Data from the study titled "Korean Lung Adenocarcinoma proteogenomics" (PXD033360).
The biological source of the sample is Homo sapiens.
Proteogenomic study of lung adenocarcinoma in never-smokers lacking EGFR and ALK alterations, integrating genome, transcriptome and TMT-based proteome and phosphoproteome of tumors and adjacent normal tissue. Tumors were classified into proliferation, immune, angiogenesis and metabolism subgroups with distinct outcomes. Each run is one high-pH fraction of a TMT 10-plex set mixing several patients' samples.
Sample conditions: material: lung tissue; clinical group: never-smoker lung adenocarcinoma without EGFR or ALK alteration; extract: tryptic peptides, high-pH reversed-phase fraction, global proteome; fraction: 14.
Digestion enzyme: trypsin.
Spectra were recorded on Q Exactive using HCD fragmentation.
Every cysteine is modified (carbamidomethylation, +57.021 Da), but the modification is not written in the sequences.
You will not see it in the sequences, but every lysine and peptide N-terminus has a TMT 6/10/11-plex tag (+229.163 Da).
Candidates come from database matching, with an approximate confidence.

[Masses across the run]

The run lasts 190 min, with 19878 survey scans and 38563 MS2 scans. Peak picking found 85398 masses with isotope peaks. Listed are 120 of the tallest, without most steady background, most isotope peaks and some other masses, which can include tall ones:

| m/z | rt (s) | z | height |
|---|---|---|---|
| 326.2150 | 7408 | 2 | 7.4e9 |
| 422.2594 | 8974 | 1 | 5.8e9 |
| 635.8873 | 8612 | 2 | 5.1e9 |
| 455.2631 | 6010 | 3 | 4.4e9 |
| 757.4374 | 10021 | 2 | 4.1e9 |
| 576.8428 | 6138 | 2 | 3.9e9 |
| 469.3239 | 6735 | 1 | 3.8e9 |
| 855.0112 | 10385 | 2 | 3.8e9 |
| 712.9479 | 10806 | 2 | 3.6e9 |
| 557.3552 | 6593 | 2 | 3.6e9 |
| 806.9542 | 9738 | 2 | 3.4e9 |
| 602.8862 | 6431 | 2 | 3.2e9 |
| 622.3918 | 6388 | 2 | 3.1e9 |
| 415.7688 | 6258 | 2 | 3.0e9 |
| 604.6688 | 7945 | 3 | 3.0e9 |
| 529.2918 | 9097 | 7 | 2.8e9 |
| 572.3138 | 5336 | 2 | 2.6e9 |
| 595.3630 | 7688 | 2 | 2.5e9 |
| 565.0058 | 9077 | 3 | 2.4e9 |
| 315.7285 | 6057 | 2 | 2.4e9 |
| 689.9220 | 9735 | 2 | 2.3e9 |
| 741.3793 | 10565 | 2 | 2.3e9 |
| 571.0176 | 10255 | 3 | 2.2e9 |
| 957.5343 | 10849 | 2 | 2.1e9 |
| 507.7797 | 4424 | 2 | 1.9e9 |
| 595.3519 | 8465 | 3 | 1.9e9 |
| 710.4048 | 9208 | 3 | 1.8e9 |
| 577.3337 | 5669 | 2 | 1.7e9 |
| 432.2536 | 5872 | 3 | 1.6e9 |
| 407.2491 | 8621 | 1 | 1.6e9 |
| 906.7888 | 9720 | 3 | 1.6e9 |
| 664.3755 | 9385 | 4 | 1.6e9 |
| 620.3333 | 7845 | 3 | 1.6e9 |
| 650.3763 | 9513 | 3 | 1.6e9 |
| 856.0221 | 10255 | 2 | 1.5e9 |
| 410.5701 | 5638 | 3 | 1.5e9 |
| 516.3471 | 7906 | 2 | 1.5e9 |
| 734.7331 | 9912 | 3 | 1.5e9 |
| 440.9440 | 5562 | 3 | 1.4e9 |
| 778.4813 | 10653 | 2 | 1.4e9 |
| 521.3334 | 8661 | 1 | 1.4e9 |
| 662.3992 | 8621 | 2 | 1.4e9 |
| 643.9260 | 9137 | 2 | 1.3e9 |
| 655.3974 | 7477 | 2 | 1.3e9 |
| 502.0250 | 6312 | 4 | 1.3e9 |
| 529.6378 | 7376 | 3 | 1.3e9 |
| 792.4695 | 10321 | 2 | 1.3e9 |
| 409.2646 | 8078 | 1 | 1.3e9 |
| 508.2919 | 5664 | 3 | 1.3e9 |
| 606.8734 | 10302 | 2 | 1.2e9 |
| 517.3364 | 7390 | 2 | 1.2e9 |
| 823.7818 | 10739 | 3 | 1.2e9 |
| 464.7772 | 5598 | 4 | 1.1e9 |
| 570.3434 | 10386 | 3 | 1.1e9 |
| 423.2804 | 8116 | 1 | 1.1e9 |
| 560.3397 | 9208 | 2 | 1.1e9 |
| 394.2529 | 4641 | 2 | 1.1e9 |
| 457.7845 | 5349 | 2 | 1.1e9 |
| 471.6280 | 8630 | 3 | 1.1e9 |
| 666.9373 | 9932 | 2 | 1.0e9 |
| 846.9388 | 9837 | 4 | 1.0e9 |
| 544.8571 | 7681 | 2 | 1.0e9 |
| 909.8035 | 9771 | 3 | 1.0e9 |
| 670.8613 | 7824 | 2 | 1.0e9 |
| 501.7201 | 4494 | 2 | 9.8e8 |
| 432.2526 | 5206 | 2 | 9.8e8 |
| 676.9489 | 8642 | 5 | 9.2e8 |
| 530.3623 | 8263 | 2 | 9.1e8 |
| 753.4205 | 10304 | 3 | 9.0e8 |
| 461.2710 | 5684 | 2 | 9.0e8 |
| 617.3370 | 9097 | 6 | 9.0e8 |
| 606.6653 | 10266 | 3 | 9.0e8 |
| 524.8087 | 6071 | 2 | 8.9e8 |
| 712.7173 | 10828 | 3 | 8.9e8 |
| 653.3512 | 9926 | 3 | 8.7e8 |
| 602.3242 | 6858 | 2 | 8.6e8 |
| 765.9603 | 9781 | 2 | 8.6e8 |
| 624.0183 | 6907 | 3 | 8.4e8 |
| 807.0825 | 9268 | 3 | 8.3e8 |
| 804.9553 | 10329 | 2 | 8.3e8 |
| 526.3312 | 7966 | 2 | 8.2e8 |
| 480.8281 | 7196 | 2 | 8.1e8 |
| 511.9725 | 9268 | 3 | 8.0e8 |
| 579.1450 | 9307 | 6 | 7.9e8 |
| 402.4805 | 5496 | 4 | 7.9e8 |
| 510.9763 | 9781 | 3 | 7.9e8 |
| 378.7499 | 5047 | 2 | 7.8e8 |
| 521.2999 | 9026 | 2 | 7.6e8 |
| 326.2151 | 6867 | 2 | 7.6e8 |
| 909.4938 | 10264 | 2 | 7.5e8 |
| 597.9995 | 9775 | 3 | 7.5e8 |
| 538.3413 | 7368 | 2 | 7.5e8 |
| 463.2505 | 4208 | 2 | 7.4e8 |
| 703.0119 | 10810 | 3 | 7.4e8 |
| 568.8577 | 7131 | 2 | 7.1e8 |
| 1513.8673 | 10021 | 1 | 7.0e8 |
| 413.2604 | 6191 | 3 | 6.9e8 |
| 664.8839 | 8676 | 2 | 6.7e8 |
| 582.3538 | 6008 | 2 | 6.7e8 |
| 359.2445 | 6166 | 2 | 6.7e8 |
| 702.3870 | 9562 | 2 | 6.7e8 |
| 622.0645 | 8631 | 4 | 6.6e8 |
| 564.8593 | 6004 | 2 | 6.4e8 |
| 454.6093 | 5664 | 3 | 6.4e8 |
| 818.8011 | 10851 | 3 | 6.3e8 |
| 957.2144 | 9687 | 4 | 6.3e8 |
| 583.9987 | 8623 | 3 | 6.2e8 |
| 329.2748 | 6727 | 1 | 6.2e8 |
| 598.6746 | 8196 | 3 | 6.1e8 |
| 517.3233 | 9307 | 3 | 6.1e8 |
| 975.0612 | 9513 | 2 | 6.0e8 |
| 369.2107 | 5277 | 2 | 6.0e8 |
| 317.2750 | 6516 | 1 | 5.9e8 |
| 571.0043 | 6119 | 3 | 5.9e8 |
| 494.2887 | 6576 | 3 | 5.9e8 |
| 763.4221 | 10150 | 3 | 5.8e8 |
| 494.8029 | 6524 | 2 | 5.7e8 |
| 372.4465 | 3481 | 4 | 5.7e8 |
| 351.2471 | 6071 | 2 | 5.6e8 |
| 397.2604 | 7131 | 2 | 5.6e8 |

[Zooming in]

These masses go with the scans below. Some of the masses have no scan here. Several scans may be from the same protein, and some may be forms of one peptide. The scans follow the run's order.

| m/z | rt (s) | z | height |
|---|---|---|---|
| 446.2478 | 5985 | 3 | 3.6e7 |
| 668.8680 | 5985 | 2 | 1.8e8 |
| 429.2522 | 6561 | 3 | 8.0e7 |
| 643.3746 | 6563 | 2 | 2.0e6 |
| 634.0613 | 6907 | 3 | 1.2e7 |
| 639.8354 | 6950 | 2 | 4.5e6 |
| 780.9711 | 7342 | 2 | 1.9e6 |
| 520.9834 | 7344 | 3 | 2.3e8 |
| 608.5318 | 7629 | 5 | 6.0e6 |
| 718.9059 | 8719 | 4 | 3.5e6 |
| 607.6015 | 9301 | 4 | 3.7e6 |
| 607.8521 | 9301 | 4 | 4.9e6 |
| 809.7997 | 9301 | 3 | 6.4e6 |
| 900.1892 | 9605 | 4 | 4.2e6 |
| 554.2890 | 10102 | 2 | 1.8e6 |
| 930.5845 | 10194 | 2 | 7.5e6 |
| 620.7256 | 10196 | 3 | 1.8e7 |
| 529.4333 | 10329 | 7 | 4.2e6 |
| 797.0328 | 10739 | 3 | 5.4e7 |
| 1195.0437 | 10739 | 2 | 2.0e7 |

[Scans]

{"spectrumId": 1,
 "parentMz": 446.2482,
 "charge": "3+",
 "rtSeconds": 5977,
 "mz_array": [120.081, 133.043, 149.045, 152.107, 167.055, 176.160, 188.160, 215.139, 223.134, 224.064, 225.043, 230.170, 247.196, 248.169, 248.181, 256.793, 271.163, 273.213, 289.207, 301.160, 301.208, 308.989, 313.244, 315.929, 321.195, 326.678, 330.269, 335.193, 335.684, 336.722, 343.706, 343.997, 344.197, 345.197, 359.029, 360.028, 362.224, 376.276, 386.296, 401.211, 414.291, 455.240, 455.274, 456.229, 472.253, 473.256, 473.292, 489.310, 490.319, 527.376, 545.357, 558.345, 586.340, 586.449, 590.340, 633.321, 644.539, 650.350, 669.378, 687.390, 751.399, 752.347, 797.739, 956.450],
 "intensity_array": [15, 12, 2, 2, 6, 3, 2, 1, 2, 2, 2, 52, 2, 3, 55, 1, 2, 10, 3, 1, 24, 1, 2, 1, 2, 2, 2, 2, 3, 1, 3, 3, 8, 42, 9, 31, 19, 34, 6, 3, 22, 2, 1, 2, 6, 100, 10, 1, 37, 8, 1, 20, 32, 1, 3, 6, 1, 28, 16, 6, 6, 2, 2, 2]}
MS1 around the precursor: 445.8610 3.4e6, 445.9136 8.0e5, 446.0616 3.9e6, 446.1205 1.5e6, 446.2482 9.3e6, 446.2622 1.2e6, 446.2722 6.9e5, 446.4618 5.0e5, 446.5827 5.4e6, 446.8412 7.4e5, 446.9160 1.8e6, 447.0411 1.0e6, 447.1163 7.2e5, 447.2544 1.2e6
Sequence: DQLTCNK
Match confidence: 99%
Assignments: 133.043 is immonium C(cam) | 215.139 is internal LT | 230.170 is whole tag | 345.197 is b1 | 376.276 is y1 | 456.229 is b2-NH3 | 473.256 is b2 | 473.292 is y2-NH3 | 490.319 is y2 | 558.345 is a3 | 586.340 is b3 | 633.321 is y3-NH3 | 650.350 is y3 | 669.378 is b4-H2O | 687.390 is b4 | 751.399 is y4

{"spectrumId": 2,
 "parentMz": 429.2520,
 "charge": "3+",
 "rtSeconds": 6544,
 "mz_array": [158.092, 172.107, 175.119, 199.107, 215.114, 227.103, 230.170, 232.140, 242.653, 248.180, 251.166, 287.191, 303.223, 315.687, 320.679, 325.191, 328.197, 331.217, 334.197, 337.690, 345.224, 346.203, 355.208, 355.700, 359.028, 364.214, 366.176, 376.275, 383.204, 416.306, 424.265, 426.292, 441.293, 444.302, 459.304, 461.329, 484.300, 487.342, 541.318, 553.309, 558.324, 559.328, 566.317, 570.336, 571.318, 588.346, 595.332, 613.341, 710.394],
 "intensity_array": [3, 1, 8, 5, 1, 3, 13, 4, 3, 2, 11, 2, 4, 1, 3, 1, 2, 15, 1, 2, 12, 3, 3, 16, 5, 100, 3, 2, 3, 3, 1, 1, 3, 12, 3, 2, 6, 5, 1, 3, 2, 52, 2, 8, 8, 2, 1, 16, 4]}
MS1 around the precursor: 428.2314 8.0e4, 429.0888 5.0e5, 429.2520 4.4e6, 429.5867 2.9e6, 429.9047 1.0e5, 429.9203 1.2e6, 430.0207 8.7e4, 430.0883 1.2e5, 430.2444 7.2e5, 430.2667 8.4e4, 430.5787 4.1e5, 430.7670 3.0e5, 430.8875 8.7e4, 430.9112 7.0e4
Sequence: TLDPERLGR
Match confidence: 99%
Assignments: 158.092 is y1-NH3 | 175.119 is y1 | 199.107 is internal PE-CO | 215.114 is y2-NH3 | 227.103 is internal PE | 230.170 is whole tag | 232.140 is y2 | 242.653 is y4-NH3²⁺ | 251.166 is y4²⁺ | 303.223 is a1 | 315.687 is y5²⁺ | 328.197 is y3-NH3 | 331.217 is b1 | 345.224 is y3 | 355.208 is y6-H2O²⁺ | 355.700 is y6-NH3²⁺ | 364.214 is y6²⁺ | 383.204 is internal PER | 416.306 is a2 | 426.292 is b2-H2O | 444.302 is b2 | 484.300 is y4-NH3 | 541.318 is b3-H2O | 553.309 is internal PERLG | 559.328 is b3 | 613.341 is y5-NH3 | 710.394 is y6-NH3

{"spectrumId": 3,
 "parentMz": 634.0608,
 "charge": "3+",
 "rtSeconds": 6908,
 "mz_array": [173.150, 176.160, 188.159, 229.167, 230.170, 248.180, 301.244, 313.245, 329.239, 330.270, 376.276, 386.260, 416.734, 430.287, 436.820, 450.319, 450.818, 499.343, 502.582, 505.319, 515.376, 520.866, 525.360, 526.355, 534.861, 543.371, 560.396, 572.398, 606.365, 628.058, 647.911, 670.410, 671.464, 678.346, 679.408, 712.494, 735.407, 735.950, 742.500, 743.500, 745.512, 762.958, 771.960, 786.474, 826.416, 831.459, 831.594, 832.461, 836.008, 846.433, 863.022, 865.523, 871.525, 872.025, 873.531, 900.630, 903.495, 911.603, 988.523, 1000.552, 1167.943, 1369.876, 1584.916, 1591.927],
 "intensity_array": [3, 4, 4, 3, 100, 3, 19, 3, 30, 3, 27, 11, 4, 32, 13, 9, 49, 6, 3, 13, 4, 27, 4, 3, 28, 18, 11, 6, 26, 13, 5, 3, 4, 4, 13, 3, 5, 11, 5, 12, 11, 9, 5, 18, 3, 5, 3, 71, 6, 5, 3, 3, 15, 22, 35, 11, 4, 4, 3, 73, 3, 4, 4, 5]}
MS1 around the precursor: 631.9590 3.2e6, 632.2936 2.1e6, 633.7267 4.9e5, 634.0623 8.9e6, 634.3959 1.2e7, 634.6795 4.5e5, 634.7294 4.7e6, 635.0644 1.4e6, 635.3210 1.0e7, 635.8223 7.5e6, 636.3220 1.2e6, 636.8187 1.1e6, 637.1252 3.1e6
Sequence: VTIKPAPETEK
Match confidence: 99%
Assignments: 230.170 is whole tag | 301.244 is a1 | 329.239 is b1 | 376.276 is y1 | 416.734 is y5²⁺ | 430.287 is b2 | 450.818 is b4²⁺ | 499.343 is b5²⁺ | 505.319 is y2 | 515.376 is a3 | 525.360 is b3-H2O | 526.355 is b6-NH3²⁺ | 534.861 is b6²⁺ | 543.371 is b3 | 572.398 is internal TIK | 606.365 is y3 | 628.058 is parent-H2O³⁺ | 647.911 is b8²⁺ | 679.408 is y8²⁺ | 735.407 is y4 | 735.950 is y9²⁺ | 762.958 is b10²⁺ | 786.474 is y10²⁺ | 832.461 is y5 | 900.630 is b4 | 903.495 is y6 | 1000.552 is y7

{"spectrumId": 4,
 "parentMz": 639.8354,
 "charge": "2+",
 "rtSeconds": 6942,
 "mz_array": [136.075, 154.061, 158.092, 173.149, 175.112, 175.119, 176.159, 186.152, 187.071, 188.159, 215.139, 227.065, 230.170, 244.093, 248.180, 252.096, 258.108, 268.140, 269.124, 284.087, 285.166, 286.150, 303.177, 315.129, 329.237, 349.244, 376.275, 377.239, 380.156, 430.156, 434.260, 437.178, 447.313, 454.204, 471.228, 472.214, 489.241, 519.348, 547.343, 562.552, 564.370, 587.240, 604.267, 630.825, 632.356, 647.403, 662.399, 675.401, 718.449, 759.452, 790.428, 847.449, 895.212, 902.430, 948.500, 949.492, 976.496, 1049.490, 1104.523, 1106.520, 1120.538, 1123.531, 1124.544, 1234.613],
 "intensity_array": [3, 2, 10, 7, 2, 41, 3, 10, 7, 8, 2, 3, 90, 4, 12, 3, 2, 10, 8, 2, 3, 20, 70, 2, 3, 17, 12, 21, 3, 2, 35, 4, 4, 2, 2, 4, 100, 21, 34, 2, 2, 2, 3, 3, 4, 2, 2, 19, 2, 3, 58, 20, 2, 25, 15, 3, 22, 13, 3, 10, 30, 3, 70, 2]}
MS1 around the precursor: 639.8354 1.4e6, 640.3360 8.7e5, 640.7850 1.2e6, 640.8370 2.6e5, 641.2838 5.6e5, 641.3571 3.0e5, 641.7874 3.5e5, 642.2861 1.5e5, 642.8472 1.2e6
Sequence: FGIQDGEQR
Match confidence: 99%
Assignments: 158.092 is y1-NH3 | 175.119 is y1 | 187.071 is internal GE | 230.170 is whole tag | 244.093 is internal QD | 258.108 is internal EQ | 285.166 is y2-H2O | 286.150 is y2-NH3 | 303.177 is y2 | 315.129 is internal GEQ | 349.244 is a1 | 377.239 is b1 | 430.156 is internal QDGE | 434.260 is b2 | 471.228 is y4-H2O | 472.214 is y4-NH3 | 489.241 is y4 | 519.348 is a3 | 547.343 is b3 | 587.240 is y5-NH3 | 604.267 is y5 | 630.825 is parent-H2O²⁺ | 647.403 is a4 | 675.401 is b4 | 790.428 is b5 | 847.449 is b6 | 902.430 is y8 | 948.500 is a7 | 976.496 is b7

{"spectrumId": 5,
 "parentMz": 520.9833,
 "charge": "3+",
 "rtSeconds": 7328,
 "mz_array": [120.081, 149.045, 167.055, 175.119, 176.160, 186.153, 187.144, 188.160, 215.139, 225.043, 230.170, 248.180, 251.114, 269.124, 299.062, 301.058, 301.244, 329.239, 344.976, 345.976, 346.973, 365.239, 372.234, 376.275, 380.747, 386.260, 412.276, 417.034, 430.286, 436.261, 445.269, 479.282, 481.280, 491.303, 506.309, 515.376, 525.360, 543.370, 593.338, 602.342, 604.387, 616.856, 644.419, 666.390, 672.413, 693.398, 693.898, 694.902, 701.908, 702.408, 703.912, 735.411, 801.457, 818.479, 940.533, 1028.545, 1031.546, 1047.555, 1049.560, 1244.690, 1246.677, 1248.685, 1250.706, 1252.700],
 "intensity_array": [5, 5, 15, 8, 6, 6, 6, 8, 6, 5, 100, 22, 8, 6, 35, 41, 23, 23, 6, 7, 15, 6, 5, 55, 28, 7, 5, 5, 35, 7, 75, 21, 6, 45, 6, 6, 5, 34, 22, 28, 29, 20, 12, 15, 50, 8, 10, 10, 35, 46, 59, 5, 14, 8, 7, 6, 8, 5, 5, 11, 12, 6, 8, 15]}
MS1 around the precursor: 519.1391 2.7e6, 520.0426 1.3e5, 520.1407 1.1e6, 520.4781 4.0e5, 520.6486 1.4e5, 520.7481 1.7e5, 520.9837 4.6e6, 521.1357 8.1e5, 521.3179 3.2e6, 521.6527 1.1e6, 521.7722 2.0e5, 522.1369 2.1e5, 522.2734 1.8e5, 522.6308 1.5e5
Sequence: VTLEERLDK
Match confidence: 99%
Assignments: 187.144 is internal TL-CO | 215.139 is internal TL | 230.170 is whole tag | 301.244 is a1 | 329.239 is b1 | 372.234 is y4-NH3²⁺ | 376.275 is y1 | 380.747 is y4²⁺ | 412.276 is b2-H2O | 430.286 is b2 | 436.261 is y5-H2O²⁺ | 445.269 is y5²⁺ | 479.282 is b6²⁺ | 491.303 is y2 | 515.376 is a3 | 525.360 is b3-H2O | 543.370 is b3 | 593.338 is b8²⁺ | 604.387 is y3 | 616.856 is y8²⁺ | 644.419 is a4 | 672.413 is b4 | 801.457 is b5 | 940.533 is b6-NH3

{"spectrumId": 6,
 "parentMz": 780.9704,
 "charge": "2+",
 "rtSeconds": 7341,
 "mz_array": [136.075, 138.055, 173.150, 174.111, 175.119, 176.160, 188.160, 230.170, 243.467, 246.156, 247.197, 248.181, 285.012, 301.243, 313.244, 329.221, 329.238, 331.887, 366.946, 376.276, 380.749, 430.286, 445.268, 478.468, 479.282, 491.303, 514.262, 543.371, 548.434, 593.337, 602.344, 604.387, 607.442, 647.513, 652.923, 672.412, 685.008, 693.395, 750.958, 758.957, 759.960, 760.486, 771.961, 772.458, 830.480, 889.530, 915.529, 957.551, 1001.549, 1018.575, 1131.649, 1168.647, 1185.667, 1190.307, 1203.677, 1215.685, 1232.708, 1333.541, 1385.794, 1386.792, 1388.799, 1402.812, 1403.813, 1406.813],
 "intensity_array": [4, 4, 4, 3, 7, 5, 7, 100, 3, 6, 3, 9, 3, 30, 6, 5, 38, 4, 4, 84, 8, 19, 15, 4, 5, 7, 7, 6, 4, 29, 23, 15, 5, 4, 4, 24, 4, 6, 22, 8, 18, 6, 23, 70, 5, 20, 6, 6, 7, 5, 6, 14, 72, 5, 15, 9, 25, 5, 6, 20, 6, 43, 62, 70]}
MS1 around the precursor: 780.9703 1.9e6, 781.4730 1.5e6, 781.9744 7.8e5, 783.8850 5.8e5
The same neutral mass as scan 5, in a different charge state and at about the same time. Recurring here: scan 5's b4, b6²⁺, b8²⁺, y1, y2, y3, y4²⁺ and y5²⁺.
Sequence: VTLEERLDK
Match confidence: 99%
Assignments: 230.170 is whole tag | 301.243 is a1 | 329.238 is b1 | 376.276 is y1 | 380.749 is y4²⁺ | 430.286 is b2 | 445.268 is y5²⁺ | 479.282 is b6²⁺ | 491.303 is y2 | 514.262 is internal ERLD | 543.371 is b3 | 593.337 is b8²⁺ | 604.387 is y3 | 672.412 is b4 | 760.486 is y4 | 771.961 is parent-H2O²⁺ | 772.458 is parent-NH3²⁺ | 889.530 is y5 | 957.551 is b6 | 1001.549 is y6-NH3 | 1018.575 is y6 | 1131.649 is y7 | 1168.647 is b8-NH3 | 1185.667 is b8 | 1215.685 is y8-NH3 | 1232.708 is y8

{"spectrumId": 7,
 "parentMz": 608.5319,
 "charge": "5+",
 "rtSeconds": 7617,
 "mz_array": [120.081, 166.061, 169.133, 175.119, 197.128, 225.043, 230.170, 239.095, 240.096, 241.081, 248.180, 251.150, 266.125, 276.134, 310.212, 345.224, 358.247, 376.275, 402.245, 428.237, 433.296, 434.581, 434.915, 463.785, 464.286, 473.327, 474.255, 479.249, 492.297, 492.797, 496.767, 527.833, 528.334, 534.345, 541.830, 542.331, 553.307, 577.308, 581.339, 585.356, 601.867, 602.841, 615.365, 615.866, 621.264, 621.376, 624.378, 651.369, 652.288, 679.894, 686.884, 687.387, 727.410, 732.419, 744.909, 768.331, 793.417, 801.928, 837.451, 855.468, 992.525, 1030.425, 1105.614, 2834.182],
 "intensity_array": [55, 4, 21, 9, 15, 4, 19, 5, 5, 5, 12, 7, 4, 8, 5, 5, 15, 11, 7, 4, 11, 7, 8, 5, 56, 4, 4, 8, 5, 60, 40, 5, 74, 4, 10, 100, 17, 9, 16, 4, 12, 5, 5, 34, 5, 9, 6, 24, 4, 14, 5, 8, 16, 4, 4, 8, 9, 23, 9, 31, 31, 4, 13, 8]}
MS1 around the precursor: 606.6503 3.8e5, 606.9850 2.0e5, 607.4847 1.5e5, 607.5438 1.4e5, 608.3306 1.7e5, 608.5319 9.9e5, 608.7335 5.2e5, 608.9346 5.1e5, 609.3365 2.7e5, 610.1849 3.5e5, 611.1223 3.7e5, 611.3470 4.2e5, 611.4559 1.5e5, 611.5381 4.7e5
Sequence: QKPDGVFQEDAPVIHQEM[Oxidation]IGGLR
Match confidence: 90%
Assignments: 120.081 is immonium F | 169.133 is internal PV-CO | 175.119 is y1 | 197.128 is internal PV | 230.170 is whole tag | 251.150 is internal IH | 266.125 is internal HQ | 276.134 is internal FQ | 310.212 is internal PVI | 345.224 is y3 | 358.247 is b2²⁺ | 402.245 is y4 | 464.286 is b4²⁺ | 492.797 is b5²⁺ | 542.331 is b6²⁺ | 615.866 is b7²⁺ | 679.894 is b8²⁺ | 727.410 is y7-CH4SO | 793.417 is b10-NH3²⁺ | 801.928 is b10²⁺ | 837.451 is b11²⁺ | 855.468 is y8-CH4SO | 992.525 is y9-CH4SO | 1105.614 is y10-CH4SO

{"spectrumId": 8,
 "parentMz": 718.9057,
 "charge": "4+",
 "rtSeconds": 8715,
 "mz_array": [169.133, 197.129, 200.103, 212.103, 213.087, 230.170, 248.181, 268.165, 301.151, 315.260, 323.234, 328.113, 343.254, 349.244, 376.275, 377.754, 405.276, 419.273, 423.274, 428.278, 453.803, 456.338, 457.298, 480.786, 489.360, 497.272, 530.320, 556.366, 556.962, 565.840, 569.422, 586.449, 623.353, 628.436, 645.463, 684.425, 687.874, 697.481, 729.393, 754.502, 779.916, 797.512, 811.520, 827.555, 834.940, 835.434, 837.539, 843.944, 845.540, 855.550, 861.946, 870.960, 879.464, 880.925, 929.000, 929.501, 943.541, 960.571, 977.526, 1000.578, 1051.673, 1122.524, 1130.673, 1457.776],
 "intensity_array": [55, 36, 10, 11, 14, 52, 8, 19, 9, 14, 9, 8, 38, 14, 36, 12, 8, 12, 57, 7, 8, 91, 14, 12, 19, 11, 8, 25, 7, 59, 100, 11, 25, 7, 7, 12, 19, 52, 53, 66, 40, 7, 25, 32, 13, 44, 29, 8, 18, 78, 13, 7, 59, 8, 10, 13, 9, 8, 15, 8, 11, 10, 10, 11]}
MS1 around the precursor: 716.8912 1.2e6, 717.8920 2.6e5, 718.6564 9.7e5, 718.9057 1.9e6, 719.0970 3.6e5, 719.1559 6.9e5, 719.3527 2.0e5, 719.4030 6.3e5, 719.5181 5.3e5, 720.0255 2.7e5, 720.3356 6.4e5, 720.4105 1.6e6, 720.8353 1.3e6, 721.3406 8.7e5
Sequence: ILLQGTPVAQM[Oxidation]TEDAVDAERLK
Match confidence: 90%
Assignments: 169.133 is internal PV-CO | 197.129 is internal PV | 200.103 is internal AQ | 230.170 is whole tag | 268.165 is internal PVA | 315.260 is a1 | 323.234 is y3²⁺ | 343.254 is b1 | 376.275 is y1 | 423.274 is y5²⁺ | 456.338 is b2 | 480.786 is y6²⁺ | 489.360 is y2 | 530.320 is y7²⁺ | 565.840 is y8²⁺ | 569.422 is b3 | 623.353 is y9²⁺ | 628.436 is y3-NH3 | 645.463 is y3 | 687.874 is y10²⁺ | 697.481 is b4 | 729.393 is y11-H2O²⁺ | 754.502 is b5 | 827.555 is a6 | 837.539 is b6-H2O | 845.540 is y5 | 855.550 is b6 | 943.541 is y6-NH3 | 960.571 is y6 | 1051.673 is b8 | 1130.673 is y8 | 1457.776 is y11-H2O

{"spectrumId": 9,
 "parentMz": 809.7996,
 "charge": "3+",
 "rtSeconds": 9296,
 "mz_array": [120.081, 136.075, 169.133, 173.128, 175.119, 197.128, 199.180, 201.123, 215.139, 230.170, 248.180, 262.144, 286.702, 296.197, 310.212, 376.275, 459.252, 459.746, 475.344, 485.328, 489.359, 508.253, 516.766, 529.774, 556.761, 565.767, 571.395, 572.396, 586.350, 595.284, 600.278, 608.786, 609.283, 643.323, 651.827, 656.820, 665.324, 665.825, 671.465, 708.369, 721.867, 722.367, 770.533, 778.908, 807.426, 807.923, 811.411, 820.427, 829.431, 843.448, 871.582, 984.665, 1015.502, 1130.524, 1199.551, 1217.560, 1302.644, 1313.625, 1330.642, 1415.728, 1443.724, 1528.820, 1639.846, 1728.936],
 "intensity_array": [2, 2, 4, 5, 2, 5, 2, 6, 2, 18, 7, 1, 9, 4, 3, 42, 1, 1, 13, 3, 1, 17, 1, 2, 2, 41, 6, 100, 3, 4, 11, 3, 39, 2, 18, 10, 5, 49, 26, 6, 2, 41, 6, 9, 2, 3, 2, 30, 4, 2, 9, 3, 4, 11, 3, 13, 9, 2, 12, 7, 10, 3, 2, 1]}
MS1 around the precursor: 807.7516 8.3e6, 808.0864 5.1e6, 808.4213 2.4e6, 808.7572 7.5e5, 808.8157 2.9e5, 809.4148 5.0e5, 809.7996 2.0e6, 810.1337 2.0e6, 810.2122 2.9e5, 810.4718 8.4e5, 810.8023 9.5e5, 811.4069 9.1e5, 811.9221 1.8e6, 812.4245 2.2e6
Sequence: RAEQEGDDSLLITVVPVK
Match confidence: 99%
Assignments: 169.133 is internal VP-CO | 173.128 is internal SL-CO | 197.128 is internal VP | 201.123 is internal SL | 215.139 is internal IT | 230.170 is whole tag | 286.702 is y3²⁺ | 296.197 is internal VVP | 376.275 is y1 | 475.344 is y2 | 508.253 is b7²⁺ | 556.761 is b8-H2O²⁺ | 565.767 is b8²⁺ | 572.396 is y3 | 586.350 is b3 | 600.278 is b9-H2O²⁺ | 609.283 is b9²⁺ | 656.820 is b10-H2O²⁺ | 665.825 is b10²⁺ | 671.465 is y4 | 722.367 is b11²⁺ | 770.533 is y5 | 778.908 is b12²⁺ | 820.427 is b13-H2O²⁺ | 829.431 is b13²⁺ | 843.448 is b5 | 871.582 is y6 | 984.665 is y7 | 1015.502 is b7 | 1130.524 is b8 | 1199.551 is b9-H2O | 1217.560 is b9 | 1302.644 is a10 | 1313.625 is b10-NH3 | 1330.642 is b10 | 1415.728 is a11 | 1443.724 is b11 | 1639.846 is b13-H2O

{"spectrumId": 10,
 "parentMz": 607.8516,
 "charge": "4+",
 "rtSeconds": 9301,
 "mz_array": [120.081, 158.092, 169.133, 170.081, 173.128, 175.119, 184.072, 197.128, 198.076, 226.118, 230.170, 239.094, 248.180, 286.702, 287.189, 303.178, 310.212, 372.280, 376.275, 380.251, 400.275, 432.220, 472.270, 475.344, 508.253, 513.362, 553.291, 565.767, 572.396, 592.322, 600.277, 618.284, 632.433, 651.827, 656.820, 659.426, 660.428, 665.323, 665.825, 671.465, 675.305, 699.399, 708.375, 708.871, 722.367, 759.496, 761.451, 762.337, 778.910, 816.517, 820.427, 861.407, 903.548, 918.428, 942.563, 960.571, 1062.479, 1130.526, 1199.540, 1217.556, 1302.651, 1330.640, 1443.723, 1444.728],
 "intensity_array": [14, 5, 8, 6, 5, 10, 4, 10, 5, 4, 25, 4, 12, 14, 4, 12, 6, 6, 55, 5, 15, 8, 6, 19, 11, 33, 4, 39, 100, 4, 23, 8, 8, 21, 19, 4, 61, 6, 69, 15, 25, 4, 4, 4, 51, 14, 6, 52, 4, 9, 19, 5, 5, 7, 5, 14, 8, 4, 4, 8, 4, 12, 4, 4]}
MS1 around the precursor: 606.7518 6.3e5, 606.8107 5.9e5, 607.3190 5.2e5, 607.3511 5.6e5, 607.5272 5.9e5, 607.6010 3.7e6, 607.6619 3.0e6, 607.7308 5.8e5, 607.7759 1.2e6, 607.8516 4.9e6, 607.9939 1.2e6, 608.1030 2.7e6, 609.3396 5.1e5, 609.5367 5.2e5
Sequence: RAEQEGDDSLLITVVPVK picked at isotope +1
Match confidence: 99%
Assignments: 169.133 is internal VP-CO | 197.128 is internal VP | 230.170 is whole tag | 286.702 is y3²⁺ | 376.275 is y1 | 475.344 is y2 | 508.253 is b7²⁺ | 565.767 is b8²⁺ | 572.396 is y3 | 600.277 is b9-H2O²⁺ | 656.820 is b10-H2O²⁺ | 665.825 is b10²⁺ | 671.465 is y4 | 722.367 is b11²⁺ | 778.910 is b12²⁺ | 820.427 is b13-H2O²⁺ | 1130.526 is b8 | 1199.540 is b9-H2O | 1217.556 is b9 | 1302.651 is a10 | 1330.640 is b10 | 1443.723 is b11 | 1444.728 is b11+i

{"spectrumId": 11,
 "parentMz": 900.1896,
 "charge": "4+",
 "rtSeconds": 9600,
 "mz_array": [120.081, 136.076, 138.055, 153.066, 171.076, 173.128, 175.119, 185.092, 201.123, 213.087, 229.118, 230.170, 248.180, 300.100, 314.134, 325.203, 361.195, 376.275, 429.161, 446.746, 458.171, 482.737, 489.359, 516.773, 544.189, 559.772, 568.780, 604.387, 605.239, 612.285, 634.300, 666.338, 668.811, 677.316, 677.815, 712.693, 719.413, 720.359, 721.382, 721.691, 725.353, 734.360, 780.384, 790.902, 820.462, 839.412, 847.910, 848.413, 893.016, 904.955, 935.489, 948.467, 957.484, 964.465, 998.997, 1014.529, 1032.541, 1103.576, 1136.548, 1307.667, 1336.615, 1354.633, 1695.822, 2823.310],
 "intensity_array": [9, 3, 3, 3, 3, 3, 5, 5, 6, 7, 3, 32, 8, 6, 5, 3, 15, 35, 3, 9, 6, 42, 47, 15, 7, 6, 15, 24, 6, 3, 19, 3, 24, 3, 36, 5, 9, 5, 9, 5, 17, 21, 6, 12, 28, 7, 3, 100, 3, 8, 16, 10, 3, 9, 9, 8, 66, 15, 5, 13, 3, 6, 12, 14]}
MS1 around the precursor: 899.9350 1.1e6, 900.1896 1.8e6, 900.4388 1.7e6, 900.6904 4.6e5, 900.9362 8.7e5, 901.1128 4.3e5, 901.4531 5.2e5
Sequence: YRGDQDATMSILDISM[Oxidation]M[Oxidation]TGFAPDTDDLK
Match confidence: 90%
Assignments: 120.081 is immonium F | 136.076 is immonium Y | 173.128 is internal SI-CO | 185.092 is internal PD-CO | 201.123 is internal SI | 213.087 is internal PD | 229.118 is internal LD | 230.170 is whole tag | 314.134 is internal PDT | 361.195 is b4²⁺ | 376.275 is y1 | 429.161 is internal PDTD | 482.737 is b6²⁺ | 489.359 is y2 | 516.773 is y7²⁺ | 544.189 is internal PDTDD | 559.772 is b8-H2O²⁺ | 568.780 is b8²⁺ | 604.387 is y3 | 634.300 is b9²⁺ | 668.811 is b10-H2O²⁺ | 677.815 is b10²⁺ | 719.413 is y4 | 721.382 is b4 | 725.353 is b11-H2O²⁺ | 734.360 is b11²⁺ | 790.902 is b12²⁺ | 820.462 is y5 | 839.412 is b13-H2O²⁺ | 848.413 is b13²⁺ | 904.955 is b14²⁺ | 935.489 is y6 | 948.467 is b15²⁺ | 964.465 is b6 | 1014.529 is y7-H2O | 1032.541 is y7 | 1103.576 is y8 | 1136.548 is b8 | 1307.667 is y10 | 1336.615 is b10-H2O | 1354.633 is b10 | 1695.822 is b13

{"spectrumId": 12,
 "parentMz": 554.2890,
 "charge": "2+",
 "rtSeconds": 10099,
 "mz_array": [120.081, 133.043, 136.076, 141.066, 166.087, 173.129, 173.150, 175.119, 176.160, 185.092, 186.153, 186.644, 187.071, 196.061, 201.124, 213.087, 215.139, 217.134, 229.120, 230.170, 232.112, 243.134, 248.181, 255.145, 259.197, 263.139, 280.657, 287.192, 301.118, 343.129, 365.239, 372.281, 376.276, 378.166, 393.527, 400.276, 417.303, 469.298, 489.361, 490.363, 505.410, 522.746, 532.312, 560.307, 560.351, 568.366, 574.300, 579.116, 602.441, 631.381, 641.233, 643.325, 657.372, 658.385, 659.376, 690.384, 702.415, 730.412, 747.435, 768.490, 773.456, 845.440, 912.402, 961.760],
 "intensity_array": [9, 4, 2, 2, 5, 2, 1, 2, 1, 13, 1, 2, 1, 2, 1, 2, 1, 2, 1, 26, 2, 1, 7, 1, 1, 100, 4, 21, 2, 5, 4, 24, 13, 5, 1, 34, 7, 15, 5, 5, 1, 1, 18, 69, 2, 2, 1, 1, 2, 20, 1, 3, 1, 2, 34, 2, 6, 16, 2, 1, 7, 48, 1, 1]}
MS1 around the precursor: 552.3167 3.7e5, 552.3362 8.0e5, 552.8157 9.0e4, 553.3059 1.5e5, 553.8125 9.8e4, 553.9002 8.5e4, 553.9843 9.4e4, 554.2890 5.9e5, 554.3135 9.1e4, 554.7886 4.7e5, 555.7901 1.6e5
Sequence: GICVADPF
Match confidence: 99%
Assignments: 120.081 is immonium F | 133.043 is immonium C(cam) | 166.087 is y1 | 185.092 is internal DP-CO | 187.071 is internal AD | 213.087 is internal DP | 230.170 is whole tag | 259.197 is a1 | 263.139 is y2 | 287.192 is b1 | 372.281 is a2 | 378.166 is y3 | 400.276 is b2 | 532.312 is a3 | 560.307 is b3 | 631.381 is a4 | 659.376 is b4 | 702.415 is a5 | 730.412 is b5 | 845.440 is b6

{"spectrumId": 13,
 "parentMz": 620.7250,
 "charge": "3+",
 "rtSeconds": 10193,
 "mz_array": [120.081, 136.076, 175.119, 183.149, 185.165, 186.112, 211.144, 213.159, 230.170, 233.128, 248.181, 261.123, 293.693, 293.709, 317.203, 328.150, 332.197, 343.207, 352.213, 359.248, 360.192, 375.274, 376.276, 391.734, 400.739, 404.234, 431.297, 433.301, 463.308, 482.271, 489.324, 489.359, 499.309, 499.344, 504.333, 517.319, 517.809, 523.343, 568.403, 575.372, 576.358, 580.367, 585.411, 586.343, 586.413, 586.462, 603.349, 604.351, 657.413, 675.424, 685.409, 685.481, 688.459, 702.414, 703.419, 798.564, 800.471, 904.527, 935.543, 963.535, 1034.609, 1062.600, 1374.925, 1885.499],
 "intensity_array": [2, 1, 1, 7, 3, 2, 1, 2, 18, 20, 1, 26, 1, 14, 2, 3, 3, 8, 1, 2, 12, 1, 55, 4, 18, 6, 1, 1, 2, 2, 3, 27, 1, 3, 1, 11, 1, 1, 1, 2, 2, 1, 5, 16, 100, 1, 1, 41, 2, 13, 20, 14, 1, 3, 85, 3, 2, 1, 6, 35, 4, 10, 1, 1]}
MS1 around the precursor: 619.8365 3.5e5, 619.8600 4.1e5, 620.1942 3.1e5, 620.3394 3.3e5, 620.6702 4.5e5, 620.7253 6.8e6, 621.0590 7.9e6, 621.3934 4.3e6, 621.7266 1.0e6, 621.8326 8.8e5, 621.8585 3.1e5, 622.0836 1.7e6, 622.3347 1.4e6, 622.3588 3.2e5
Sequence: SSLSVPYVIVPLK
Match confidence: 99%
Assignments: 136.076 is immonium Y | 183.149 is internal PL-CO | 185.165 is internal VI-CO | 211.144 is internal PL | 213.159 is internal VI | 230.170 is whole tag | 233.128 is internal PY-CO | 261.123 is internal PY | 293.709 is y3²⁺ | 317.203 is b1 | 359.248 is y1-NH3 | 360.192 is internal VPY | 376.276 is y1 | 404.234 is b2 | 489.324 is a3 | 489.359 is y2 | 499.309 is b3-H2O | 517.319 is b3 | 568.403 is y3-H2O | 576.358 is a4 | 586.343 is b4-H2O | 586.413 is y3 | 604.351 is b4 | 675.424 is a5 | 685.409 is b5-H2O | 685.481 is y4 | 703.419 is b5 | 798.564 is y5 | 800.471 is b6 | 935.543 is a7 | 963.535 is b7 | 1034.609 is a8 | 1062.600 is b8

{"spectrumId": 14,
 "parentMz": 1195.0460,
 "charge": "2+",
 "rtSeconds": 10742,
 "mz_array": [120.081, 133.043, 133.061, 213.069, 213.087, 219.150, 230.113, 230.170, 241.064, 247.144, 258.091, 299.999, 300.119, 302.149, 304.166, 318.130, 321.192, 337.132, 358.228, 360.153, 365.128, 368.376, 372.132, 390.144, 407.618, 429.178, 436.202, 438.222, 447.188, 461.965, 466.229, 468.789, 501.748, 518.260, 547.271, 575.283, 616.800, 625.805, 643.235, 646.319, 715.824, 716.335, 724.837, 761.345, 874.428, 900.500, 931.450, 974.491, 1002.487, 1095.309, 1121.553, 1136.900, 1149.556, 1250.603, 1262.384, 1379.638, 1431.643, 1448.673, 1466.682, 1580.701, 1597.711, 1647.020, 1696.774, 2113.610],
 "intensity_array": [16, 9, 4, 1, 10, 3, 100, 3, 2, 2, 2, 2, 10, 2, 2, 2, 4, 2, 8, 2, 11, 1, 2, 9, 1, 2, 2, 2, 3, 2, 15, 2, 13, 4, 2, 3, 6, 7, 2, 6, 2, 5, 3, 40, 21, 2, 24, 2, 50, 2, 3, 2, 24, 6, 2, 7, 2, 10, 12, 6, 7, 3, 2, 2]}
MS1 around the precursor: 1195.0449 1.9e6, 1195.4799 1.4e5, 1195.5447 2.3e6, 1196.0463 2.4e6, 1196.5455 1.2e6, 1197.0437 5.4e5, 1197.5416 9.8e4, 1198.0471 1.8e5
Sequence: QCQDLGAFTESMVVFGCPN
Match confidence: 99%
Assignments: 120.081 is immonium F | 133.043 is immonium C(cam) | 133.061 is y1 | 213.087 is y2-NH3 | 219.150 is internal VF-CO | 230.113 is y2 | 230.170 is whole tag | 247.144 is internal VF | 258.091 is internal CP | 300.119 is internal TES-H2O | 304.166 is internal VFG | 318.130 is internal TES | 358.228 is b1 | 365.128 is internal FGC | 372.132 is y3-H2O | 390.144 is y3 | 447.188 is internal ESMV | 518.260 is b2 | 646.319 is b3 | 761.345 is b4 | 874.428 is b5 | 931.450 is b6 | 974.491 is a7 | 1002.487 is b7 | 1121.553 is a8 | 1149.556 is b8 | 1250.603 is b9 | 1379.638 is b10 | 1448.673 is b11-H2O | 1466.682 is b11 | 1580.701 is b12-NH3 | 1597.711 is b12 | 1696.774 is b13

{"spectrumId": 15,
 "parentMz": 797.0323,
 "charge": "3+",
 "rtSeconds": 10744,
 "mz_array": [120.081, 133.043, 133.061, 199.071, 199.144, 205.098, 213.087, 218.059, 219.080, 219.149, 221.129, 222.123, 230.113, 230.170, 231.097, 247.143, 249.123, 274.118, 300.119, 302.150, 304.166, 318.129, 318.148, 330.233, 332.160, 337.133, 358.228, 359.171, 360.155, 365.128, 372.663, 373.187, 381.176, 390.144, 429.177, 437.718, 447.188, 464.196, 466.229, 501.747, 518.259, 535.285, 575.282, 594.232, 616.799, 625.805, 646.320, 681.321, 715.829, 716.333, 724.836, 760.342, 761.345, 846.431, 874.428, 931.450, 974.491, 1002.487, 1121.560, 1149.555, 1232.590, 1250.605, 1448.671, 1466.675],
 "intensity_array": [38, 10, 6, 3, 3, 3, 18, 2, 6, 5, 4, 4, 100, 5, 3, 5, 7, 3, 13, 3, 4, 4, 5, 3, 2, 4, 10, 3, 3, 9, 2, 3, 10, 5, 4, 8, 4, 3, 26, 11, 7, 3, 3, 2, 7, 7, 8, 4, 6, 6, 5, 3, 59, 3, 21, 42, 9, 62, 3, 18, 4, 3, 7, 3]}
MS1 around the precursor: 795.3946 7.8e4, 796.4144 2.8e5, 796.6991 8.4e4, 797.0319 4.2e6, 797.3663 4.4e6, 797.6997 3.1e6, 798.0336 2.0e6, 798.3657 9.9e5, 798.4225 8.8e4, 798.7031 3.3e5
The same neutral mass as scan 14, at another charge and at about the same time. Recurring here: scan 14's b6, b7, b8, b9, b11, y1, y2 and y3.
Sequence: QCQDLGAFTESMVVFGCPN
Match confidence: 99%
Assignments: 120.081 is immonium F | 133.043 is immonium C(cam) | 133.061 is y1 | 199.144 is internal VV | 205.098 is internal FG | 213.087 is y2-NH3 | 218.059 is internal GC | 219.080 is internal SM | 219.149 is internal VF-CO | 221.129 is internal FT-CO | 230.113 is y2 | 230.170 is whole tag | 231.097 is internal TE | 247.143 is internal VF | 249.123 is internal FT | 300.119 is internal TES-H2O | 304.166 is internal VFG | 318.129 is internal TES | 318.148 is internal SMV | 330.233 is a1 | 358.228 is b1 | 365.128 is internal FGC | 390.144 is y3 | 447.188 is internal ESMV | 464.196 is internal VFGC | 518.259 is b2 | 594.232 is y5 | 646.320 is b3 | 761.345 is b4 | 846.431 is a5 | 874.428 is b5 | 931.450 is b6 | 974.491 is a7 | 1002.487 is b7 | 1121.560 is a8 | 1149.555 is b8 | 1232.590 is b9-H2O | 1250.605 is b9 | 1448.671 is b11-H2O | 1466.675 is b11

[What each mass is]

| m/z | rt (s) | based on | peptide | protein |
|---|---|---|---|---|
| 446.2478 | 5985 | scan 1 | DQLTCNK | C3 |
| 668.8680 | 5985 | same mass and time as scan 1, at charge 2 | DQLTCNK | C3 |
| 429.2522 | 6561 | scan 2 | TLDPERLGR | C3 |
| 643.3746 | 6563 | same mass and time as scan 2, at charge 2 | TLDPERLGR | C3 |
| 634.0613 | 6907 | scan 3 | VTIKPAPETEK | C3 |
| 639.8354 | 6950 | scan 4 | FGIQDGEQR | C3 |
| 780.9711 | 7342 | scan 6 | VTLEERLDK | C3 |
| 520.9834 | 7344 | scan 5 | VTLEERLDK | C3 |
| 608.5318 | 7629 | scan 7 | QKPDGVFQEDAPVIHQEM[Oxidation]IGGLR | C3 |
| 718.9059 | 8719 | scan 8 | ILLQGTPVAQM[Oxidation]TEDAVDAERLK | C3 |
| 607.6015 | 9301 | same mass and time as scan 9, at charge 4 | RAEQEGDDSLLITVVPVK | NEXN |
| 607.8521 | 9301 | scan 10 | RAEQEGDDSLLITVVPVK picked at isotope +1 | NEXN |
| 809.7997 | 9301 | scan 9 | RAEQEGDDSLLITVVPVK | NEXN |
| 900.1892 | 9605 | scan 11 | YRGDQDATMSILDISM[Oxidation]M[Oxidation]TGFAPDTDDLK | C3 |
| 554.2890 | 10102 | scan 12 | GICVADPF | C3 |
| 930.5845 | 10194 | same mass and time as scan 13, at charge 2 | SSLSVPYVIVPLK | C3 |
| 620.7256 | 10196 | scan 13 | SSLSVPYVIVPLK | C3 |
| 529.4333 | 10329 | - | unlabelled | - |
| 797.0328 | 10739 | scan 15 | QCQDLGAFTESMVVFGCPN | C3 |
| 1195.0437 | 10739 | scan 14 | QCQDLGAFTESMVVFGCPN | C3 |

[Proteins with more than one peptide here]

- Scans 1, 2, 3, 4, 5, 6, 7, 8, 11, 12, 13, 14 and 15: 11 peptides of Complement C3 (C3, P01024). These scans cover residues 273-281, 814-821, 892-904, 946-954, 980-1001, 1112-1134, 1354-1360, 1365-1375, 1392-1419, 1527-1535 and 1645-1663 of its 1663 residues.